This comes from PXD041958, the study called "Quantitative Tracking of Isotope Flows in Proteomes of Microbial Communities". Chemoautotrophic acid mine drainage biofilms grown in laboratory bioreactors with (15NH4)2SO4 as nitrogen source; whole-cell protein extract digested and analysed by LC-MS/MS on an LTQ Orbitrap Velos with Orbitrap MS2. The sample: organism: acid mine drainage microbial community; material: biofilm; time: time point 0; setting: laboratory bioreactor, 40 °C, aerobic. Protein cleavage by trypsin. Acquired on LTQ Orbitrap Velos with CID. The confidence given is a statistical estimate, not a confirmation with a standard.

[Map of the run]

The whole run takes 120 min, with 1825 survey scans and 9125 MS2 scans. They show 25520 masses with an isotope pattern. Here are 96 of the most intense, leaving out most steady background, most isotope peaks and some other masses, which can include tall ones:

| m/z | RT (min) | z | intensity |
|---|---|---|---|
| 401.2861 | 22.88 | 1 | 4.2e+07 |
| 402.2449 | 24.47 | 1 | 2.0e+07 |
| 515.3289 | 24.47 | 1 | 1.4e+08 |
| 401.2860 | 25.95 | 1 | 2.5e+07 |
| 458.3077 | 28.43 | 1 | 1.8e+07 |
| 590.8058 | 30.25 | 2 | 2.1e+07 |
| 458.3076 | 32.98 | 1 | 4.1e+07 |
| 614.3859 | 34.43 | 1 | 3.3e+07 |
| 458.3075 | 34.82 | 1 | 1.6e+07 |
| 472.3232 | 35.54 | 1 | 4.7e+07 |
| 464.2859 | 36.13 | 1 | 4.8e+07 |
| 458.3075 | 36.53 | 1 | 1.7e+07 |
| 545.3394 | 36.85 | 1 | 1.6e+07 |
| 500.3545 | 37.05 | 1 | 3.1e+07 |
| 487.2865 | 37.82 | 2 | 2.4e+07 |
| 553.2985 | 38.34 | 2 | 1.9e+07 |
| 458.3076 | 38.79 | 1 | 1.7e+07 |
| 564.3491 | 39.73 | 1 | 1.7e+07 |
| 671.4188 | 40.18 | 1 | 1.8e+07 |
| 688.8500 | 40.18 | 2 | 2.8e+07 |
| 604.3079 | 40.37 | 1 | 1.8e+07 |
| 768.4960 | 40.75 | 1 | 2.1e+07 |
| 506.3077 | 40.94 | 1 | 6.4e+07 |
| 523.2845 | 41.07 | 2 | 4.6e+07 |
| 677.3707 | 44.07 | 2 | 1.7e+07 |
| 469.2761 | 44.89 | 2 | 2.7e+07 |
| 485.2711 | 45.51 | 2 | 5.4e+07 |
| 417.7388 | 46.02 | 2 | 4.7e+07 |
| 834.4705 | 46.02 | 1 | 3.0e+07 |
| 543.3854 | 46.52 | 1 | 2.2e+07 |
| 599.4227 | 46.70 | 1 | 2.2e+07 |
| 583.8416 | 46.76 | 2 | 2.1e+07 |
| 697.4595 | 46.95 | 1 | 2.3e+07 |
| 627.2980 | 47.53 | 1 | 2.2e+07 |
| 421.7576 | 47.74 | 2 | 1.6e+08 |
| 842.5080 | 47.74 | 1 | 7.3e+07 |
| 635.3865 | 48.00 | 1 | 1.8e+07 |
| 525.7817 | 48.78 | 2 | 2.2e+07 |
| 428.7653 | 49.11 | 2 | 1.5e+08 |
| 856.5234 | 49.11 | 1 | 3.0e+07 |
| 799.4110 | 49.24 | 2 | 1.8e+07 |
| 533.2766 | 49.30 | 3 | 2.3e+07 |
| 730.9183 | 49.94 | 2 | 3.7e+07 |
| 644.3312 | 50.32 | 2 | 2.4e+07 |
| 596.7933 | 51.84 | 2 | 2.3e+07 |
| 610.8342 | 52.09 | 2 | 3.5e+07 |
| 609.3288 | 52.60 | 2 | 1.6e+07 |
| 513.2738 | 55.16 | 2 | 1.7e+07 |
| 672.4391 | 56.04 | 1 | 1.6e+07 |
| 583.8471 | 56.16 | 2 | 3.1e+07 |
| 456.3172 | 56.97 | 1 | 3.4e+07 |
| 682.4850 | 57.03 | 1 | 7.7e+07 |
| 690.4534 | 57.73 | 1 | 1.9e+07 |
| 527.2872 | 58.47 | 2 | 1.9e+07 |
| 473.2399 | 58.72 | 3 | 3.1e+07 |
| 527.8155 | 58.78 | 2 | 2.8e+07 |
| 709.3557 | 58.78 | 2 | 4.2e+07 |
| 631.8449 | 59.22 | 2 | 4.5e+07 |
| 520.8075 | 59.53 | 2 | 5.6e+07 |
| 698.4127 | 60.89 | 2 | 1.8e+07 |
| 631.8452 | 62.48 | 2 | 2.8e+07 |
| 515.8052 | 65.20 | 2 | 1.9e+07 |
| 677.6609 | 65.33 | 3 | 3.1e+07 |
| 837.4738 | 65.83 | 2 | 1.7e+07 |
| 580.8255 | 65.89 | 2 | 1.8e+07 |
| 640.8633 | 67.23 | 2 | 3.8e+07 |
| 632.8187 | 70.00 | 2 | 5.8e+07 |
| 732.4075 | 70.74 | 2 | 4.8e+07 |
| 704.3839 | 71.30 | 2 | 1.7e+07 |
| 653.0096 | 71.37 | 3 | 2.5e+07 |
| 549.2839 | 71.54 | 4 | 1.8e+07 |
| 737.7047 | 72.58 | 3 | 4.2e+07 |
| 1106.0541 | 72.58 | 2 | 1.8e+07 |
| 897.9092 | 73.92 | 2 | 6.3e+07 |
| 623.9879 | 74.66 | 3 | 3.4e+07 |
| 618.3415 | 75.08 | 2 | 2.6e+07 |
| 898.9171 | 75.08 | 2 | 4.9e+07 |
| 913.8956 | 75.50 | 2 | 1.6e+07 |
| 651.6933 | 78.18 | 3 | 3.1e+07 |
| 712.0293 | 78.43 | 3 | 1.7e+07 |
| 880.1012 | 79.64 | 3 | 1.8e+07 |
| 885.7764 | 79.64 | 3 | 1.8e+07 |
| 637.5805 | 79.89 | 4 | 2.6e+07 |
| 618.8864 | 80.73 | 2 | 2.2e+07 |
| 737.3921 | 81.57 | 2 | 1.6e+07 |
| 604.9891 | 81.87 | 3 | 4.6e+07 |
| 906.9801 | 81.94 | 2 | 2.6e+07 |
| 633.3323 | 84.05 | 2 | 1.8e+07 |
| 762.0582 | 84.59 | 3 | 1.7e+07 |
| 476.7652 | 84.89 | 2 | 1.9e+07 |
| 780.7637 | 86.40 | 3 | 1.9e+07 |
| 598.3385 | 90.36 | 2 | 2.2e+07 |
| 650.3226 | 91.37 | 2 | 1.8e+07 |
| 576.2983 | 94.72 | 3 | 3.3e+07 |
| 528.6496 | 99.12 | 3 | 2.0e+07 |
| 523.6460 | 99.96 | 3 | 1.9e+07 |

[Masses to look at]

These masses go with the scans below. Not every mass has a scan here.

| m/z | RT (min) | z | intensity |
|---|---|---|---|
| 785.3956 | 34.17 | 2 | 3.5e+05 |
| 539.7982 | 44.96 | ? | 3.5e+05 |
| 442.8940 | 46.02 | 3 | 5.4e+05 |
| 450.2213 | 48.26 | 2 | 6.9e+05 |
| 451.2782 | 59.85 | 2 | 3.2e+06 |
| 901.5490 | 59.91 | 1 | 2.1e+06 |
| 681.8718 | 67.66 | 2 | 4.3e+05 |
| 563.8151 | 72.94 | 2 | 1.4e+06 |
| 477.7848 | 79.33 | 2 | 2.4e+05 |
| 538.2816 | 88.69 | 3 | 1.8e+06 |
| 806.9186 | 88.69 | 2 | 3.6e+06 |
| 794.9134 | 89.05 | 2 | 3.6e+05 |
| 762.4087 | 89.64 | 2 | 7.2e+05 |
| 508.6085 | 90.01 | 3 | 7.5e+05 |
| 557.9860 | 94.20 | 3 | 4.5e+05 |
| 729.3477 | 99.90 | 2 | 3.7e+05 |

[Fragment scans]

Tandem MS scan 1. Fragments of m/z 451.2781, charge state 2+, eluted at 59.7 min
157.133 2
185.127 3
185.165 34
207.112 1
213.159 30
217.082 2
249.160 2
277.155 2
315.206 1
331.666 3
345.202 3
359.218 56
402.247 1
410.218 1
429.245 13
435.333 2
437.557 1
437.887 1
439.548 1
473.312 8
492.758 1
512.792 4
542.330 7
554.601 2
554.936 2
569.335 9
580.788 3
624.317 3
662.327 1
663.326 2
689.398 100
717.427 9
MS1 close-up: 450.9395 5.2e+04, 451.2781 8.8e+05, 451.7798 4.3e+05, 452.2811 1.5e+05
Peaks accounted for:
185.165 → a2
213.159 → b2
345.202 → y6(2+)
429.245 → y4
473.312 → b4
542.330 → y5
689.398 → y6
Candidate: VIFLPANK - 0.90

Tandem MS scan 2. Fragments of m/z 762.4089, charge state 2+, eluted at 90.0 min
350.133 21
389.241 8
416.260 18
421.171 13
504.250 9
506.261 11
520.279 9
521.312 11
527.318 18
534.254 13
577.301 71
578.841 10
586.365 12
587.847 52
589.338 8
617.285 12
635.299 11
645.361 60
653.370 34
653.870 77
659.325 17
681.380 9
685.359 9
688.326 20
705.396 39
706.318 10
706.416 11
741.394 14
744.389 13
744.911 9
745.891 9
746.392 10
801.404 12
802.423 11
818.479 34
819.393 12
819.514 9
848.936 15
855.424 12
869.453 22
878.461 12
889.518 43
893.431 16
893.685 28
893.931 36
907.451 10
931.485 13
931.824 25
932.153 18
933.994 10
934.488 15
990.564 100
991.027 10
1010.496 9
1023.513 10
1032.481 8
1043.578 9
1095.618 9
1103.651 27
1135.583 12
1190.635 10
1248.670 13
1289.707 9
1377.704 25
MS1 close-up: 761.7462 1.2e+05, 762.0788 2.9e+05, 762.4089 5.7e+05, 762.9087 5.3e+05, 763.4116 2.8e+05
Peaks accounted for:
350.133 → b3
389.241 → y3
421.171 → b4
506.261 → a5
520.279 → y4
534.254 → b5
577.301 → y5
578.841 → y11-H2O(2+)
587.847 → y11(2+)
617.285 → b6-H2O
635.299 → b6
645.361 → y12(2+)
688.326 → b7-H2O
705.396 → y6
801.404 → b8-H2O
818.479 → y7
889.518 → y8
990.564 → y9
1103.651 → y10
1135.583 → b11
1248.670 → b12
1289.707 → y12
1377.704 → b13
Candidate: YADALTALKGMLEK - 0.99

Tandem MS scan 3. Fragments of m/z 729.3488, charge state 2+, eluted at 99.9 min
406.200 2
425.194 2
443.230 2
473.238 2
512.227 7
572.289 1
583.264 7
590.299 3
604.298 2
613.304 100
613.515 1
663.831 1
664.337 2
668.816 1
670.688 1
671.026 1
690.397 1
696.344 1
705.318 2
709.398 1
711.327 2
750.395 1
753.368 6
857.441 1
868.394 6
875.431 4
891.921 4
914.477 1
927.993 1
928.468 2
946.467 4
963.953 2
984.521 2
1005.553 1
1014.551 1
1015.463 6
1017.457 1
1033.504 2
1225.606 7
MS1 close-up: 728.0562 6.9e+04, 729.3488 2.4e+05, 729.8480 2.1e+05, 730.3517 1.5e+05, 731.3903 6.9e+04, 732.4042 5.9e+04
Peaks accounted for:
425.194 → y3
443.230 → b4
473.238 → internal PLFD
512.227 → y4
572.289 → b5-H2O
583.264 → y5
590.299 → b5
604.298 → y11-H2O(2+)
613.304 → y11(2+)
663.831 → y12(2+)
664.337 → y12(2+)+i
696.344 → y6
705.318 → b6
753.368 → y7
868.394 → y8
875.431 → b8
946.467 → b9
1015.463 → y9
1033.504 → b10
1225.606 → y11
Candidate: MTPLFDGIASFCR - 0.99

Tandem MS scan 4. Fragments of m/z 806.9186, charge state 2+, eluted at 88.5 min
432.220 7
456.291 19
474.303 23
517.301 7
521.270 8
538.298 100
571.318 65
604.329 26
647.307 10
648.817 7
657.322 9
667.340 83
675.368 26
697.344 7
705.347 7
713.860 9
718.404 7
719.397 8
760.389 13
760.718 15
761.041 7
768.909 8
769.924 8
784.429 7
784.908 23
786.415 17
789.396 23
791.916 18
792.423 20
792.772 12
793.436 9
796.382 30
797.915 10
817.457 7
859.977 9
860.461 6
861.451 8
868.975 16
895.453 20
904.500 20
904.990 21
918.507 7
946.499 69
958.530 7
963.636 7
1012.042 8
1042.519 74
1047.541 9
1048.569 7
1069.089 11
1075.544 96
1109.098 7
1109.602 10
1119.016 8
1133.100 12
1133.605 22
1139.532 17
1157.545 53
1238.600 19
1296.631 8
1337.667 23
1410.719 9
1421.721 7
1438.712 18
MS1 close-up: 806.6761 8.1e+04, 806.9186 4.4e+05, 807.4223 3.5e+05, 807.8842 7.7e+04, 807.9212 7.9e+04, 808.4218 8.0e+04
Peaks accounted for:
456.291 → b4
521.270 → y4-NH3
538.298 → y4
571.318 → b5
648.817 → y10-NH3(2+)
657.322 → y10(2+)
667.340 → y5
705.347 → y11-NH3(2+)
713.860 → y11(2+)
796.382 → y6
797.915 → prec-H2O(2+)
817.457 → b7
895.453 → y7
918.507 → a8
946.499 → b8
1042.519 → y8
1047.541 → a9
1075.544 → b9
1139.532 → y9-H2O
1157.545 → y9
1238.600 → b10
1296.631 → y10-NH3
1337.667 → b11
1410.719 → a12
1438.712 → b12
Candidate: SVLRDFVEEYVTR - 0.99

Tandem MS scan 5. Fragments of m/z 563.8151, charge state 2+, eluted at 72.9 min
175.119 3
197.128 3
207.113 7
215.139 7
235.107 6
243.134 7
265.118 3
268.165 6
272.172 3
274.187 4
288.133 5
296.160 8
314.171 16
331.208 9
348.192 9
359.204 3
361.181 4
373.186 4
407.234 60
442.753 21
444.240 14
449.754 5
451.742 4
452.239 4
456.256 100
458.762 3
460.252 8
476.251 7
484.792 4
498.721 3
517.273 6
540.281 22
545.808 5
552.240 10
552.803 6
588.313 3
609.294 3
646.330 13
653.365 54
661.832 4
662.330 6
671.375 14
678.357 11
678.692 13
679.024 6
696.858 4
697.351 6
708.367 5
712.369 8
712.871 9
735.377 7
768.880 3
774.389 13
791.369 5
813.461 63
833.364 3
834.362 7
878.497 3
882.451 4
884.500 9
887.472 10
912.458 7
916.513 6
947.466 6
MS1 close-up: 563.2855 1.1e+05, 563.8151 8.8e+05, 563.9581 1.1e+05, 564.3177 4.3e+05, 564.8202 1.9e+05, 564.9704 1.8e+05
Peaks accounted for:
175.119 → y1
215.139 → a2
243.134 → b2
272.172 → y2
296.160 → b3-H2O
314.171 → b3
359.204 → y3
407.234 → y7(2+)
442.753 → y8(2+)
456.256 → y4
540.281 → b5-H2O
653.365 → b6-H2O
671.375 → b6
813.461 → y7
884.500 → y8
Candidate: ELAPFLPSPR - 0.99

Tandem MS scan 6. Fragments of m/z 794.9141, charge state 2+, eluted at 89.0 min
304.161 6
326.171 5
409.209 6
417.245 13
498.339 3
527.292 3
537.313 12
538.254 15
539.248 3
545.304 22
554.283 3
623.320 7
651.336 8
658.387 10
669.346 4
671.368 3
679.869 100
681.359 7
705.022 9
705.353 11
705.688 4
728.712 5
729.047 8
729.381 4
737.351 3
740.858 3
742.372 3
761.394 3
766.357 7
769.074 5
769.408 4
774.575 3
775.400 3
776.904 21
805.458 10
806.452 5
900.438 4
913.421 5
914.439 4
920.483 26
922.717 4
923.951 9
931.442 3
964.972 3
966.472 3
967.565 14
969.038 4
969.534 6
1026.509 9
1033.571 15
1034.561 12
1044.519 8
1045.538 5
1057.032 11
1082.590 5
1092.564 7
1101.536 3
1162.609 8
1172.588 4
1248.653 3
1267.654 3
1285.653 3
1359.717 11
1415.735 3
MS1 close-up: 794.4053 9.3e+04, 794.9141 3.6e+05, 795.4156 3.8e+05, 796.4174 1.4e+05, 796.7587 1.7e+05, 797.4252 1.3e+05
Peaks accounted for:
304.161 → y2
326.171 → internal PVE
409.209 → b4-H2O
417.245 → y3
527.292 → y4-H2O
538.254 → b5-H2O
545.304 → y4
554.283 → internal PVELD
651.336 → b6-H2O
658.387 → y5
669.346 → b6
679.869 → y11(2+)
766.357 → b7-H2O
805.458 → y6
913.421 → b8-H2O
920.483 → y7
931.442 → b8
1026.509 → b9-H2O
1033.571 → y8
1044.519 → b9
1162.609 → y9
1172.588 → b10
1267.654 → b11-H2O
Candidate: Q(+0.98)TPVELDFLQIER - 0.99

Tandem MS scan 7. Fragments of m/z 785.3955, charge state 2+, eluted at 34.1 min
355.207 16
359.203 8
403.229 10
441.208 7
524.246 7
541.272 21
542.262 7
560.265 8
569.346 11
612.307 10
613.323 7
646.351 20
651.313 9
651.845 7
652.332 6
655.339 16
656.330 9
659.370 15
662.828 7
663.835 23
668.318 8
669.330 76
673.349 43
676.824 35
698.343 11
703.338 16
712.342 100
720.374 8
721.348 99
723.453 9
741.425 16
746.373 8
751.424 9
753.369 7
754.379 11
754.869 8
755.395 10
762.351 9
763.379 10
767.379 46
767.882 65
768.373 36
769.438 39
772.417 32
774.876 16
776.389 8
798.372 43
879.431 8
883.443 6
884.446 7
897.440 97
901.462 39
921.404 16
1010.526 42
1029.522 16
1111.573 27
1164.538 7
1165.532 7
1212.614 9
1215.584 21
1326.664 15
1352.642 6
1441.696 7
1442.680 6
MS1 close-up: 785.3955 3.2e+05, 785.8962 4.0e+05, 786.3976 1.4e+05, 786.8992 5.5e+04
Peaks accounted for:
355.207 → y3
441.208 → b4-H2O
524.246 → y5-NH3
541.272 → y5
560.265 → b5
612.307 → y6
655.339 → b6-H2O
656.330 → b6-NH3
663.835 → y13(2+)
668.318 → b13-NH3(2+)
669.330 → y7
673.349 → b6
676.824 → b13(2+)
703.338 → b14-H2O(2+)
712.342 → b14(2+)
721.348 → y14(2+)
755.395 → b7-NH3
772.417 → b7
776.389 → prec-H2O(2+)
798.372 → y8
879.431 → y9-H2O
883.443 → b8-H2O
884.446 → b8-H2O+i
897.440 → y9
901.462 → b8
1010.526 → y10
1029.522 → b10
1111.573 → y11
1212.614 → y12
1215.584 → b12
1326.664 → y13
1352.642 → b13
1441.696 → y14
Candidate: KDNTTIVEGAGEHAK - 0.99

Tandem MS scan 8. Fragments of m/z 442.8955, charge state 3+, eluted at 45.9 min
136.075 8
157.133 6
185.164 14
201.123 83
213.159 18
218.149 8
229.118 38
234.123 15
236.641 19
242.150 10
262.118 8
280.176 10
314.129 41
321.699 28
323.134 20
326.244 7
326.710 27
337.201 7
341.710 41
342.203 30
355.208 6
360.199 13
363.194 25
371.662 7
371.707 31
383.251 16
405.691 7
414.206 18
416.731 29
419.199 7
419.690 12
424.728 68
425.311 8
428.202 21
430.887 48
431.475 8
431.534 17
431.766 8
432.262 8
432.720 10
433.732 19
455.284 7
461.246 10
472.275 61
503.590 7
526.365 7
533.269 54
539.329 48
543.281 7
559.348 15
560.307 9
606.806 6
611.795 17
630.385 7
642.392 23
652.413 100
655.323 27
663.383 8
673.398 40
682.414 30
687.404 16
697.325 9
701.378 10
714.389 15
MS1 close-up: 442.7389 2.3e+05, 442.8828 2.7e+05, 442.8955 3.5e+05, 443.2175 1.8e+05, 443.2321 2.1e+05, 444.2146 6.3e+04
Peaks accounted for: nothing assigned
Candidate: no peptide assigned

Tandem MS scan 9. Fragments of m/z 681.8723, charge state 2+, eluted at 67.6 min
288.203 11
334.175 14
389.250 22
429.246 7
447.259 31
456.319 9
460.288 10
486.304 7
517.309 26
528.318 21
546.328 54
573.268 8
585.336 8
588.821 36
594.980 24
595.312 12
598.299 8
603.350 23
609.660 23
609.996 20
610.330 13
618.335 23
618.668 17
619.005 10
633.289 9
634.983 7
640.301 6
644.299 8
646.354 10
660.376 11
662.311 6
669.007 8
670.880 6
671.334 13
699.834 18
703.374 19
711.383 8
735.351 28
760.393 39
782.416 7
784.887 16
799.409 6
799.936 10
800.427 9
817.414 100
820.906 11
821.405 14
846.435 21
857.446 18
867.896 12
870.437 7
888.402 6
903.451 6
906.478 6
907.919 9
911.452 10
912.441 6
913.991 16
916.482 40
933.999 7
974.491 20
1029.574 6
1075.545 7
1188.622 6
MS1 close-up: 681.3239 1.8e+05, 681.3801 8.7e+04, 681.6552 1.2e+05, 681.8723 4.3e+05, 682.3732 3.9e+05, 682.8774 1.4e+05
Peaks accounted for:
288.203 → y2
334.175 → b3
389.250 → y3
429.246 → b4-H2O
447.259 → b4
460.288 → y4
517.309 → y5
528.318 → b5-H2O
546.328 → b5
585.336 → b6-H2O
588.821 → y12(2+)
603.350 → b6
646.354 → y6
660.376 → b7
703.374 → y7
760.393 → y8
799.409 → y9-H2O
817.414 → y9
846.435 → b9
903.451 → b10
916.482 → y10
974.491 → b11
1029.574 → y11
1075.545 → b12
1188.622 → b13
Candidate: SVFIVGGGEGATLR - 0.99

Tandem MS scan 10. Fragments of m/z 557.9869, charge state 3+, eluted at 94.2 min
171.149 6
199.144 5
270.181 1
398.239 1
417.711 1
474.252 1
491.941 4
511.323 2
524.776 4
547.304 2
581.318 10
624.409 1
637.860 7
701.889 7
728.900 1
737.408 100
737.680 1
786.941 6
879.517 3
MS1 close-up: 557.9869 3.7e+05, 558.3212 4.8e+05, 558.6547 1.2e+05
Peaks accounted for:
171.149 → a2
199.144 → b2
270.181 → b3
398.239 → b4
417.711 → y7(2+)
474.252 → y8(2+)
491.941 → y13(3+)
511.323 → b5
524.776 → y9(2+)
581.318 → y10(2+)
624.409 → b6
637.860 → y11(2+)
701.889 → y12(2+)
728.900 → y13-NH3(2+)
737.408 → y13(2+)
786.941 → y14(2+)
Candidate: VVAQLLTLMDGLKDR - 0.99

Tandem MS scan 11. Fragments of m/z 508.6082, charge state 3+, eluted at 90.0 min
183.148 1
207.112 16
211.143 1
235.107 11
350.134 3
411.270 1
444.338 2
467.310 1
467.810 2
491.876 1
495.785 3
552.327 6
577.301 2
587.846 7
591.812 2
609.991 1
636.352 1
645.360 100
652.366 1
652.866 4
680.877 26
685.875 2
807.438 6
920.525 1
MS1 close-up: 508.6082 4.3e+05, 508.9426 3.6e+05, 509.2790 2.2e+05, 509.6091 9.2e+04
The same neutral mass as scan 2, at another charge and at about the same time. Shared peaks include that scan's b3, y5, y11(2+) and y12(2+).
Peaks accounted for:
207.112 → a2
235.107 → b2
350.134 → b3
495.785 → y9(2+)
552.327 → y10(2+)
577.301 → y5
587.846 → y11(2+)
636.352 → y12-H2O(2+)
645.360 → y12(2+)
680.877 → y13(2+)
Candidate: YADALTALKGMLEK - 0.90

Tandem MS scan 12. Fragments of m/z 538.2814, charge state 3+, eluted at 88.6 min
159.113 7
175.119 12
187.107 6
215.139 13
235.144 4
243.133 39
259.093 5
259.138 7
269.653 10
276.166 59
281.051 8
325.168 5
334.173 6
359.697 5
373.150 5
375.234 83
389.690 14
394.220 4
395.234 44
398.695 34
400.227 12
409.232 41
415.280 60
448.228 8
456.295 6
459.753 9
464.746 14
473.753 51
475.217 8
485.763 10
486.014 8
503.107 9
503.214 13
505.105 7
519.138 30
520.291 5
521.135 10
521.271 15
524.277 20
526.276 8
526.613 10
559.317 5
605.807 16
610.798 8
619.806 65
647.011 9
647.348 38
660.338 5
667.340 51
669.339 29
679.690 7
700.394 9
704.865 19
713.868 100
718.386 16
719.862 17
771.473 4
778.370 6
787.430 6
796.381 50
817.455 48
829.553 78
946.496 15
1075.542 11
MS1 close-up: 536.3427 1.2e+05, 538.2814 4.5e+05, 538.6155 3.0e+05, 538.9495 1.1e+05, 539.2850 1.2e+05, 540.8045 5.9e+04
The same neutral mass as scan 4, in a different charge state and at about the same time. The peaks in common include that scan's b4, b7, b8, b9, y5, y6 and y11(2+).
Peaks accounted for:
159.113 → a2
175.119 → y1
187.107 → b2
259.093 → internal EE
259.138 → y2-NH3
269.653 → y4(2+)
276.166 → y2
325.168 → y5-H2O(2+)
334.173 → y5(2+)
359.697 → b6(2+)
375.234 → y3
389.690 → y6-H2O(2+)
398.695 → y6(2+)
400.227 → b7-H2O(2+)
409.232 → b7(2+)
448.228 → y7(2+)
456.295 → b4
464.746 → b8-H2O(2+)
473.753 → b8(2+)
520.291 → y4-H2O
521.271 → y4-NH3
610.798 → b10-H2O(2+)
619.806 → b10(2+)
660.338 → b11-H2O(2+)
667.340 → y5
669.339 → b11(2+)
704.865 → y11-H2O(2+)
713.868 → y11(2+)
718.386 → b6
719.862 → b12(2+)
778.370 → y6-H2O
796.381 → y6
817.455 → b7
946.496 → b8
1075.542 → b9
Candidate: SVLRDFVEEYVTR - 0.99

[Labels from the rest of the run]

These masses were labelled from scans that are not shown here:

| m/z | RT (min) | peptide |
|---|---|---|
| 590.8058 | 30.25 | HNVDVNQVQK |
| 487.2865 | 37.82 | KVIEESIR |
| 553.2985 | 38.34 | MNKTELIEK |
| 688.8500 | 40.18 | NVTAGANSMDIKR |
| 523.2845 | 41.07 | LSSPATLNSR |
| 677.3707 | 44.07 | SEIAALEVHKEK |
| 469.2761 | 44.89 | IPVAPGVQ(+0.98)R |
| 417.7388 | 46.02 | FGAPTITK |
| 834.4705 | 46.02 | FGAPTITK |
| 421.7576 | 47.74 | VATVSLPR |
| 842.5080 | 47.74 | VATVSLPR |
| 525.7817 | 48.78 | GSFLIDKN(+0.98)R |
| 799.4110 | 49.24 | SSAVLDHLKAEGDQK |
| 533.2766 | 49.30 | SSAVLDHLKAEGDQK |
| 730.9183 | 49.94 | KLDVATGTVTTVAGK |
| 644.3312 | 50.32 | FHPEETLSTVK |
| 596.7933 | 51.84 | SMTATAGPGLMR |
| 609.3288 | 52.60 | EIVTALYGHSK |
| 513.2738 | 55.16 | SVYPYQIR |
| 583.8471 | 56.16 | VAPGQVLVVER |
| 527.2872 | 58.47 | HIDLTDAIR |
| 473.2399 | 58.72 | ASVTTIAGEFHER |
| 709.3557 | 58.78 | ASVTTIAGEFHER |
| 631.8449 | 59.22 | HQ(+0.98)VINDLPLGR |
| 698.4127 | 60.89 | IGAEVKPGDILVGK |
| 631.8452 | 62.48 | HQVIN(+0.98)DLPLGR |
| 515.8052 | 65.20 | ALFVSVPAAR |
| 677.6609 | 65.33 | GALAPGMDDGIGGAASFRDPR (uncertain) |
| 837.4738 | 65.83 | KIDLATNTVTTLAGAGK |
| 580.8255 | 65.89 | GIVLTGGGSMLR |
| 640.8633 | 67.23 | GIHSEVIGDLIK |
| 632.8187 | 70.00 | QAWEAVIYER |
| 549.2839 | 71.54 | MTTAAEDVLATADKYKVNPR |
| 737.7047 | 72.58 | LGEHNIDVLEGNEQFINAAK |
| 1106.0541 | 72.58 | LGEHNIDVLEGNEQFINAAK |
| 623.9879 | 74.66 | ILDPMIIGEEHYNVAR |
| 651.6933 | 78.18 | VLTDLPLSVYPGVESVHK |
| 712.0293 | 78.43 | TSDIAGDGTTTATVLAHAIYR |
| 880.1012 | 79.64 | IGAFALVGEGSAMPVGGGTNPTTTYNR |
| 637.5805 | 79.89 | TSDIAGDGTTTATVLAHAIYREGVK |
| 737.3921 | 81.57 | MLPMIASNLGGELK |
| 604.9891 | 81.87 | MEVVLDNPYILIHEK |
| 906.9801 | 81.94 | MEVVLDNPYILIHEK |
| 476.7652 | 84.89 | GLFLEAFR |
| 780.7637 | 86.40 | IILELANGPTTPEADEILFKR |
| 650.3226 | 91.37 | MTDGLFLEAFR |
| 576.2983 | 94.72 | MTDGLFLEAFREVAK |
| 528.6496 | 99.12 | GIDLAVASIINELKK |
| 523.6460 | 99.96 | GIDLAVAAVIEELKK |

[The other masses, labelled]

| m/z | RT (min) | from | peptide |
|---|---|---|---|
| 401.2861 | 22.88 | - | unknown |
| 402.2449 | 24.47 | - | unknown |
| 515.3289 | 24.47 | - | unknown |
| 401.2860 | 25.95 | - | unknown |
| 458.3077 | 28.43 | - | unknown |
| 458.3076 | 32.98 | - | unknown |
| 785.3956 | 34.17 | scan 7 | KDNTTIVEGAGEHAK |
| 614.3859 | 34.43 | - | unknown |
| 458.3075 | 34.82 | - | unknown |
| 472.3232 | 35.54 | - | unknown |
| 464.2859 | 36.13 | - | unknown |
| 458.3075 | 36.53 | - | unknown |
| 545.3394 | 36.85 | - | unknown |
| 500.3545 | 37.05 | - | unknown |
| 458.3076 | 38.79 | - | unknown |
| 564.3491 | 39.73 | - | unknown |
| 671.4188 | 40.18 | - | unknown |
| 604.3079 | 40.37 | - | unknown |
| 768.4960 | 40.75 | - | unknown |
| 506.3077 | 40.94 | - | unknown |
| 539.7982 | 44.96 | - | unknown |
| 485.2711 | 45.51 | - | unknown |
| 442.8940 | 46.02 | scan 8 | unknown |
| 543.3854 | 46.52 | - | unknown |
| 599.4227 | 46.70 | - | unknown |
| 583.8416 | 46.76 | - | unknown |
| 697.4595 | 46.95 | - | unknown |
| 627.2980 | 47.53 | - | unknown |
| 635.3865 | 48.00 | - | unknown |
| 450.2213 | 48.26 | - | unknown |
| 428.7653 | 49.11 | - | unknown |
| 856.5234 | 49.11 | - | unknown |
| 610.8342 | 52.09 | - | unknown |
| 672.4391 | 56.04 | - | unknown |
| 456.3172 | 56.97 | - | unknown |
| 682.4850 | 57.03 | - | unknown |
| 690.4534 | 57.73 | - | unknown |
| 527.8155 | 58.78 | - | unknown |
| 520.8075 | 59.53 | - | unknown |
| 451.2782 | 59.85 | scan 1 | VIFLPANK |
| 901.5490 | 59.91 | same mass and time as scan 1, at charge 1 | VIFLPANK |
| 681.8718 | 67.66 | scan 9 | SVFIVGGGEGATLR |
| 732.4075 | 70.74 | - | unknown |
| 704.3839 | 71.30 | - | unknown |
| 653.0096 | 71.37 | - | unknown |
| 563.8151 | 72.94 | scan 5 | ELAPFLPSPR |
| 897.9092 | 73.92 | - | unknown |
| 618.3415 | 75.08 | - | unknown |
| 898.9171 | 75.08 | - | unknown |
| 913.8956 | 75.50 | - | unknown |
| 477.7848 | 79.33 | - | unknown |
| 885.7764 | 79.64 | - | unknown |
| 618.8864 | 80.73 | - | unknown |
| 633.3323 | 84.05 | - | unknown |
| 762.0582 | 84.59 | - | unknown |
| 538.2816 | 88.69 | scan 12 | SVLRDFVEEYVTR |
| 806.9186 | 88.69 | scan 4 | SVLRDFVEEYVTR |
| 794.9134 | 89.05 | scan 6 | Q(+0.98)TPVELDFLQIER |
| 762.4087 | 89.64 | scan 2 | YADALTALKGMLEK |
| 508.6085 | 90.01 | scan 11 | YADALTALKGMLEK |
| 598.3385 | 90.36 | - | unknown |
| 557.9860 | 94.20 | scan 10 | VVAQLLTLMDGLKDR |
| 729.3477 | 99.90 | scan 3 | MTPLFDGIASFCR |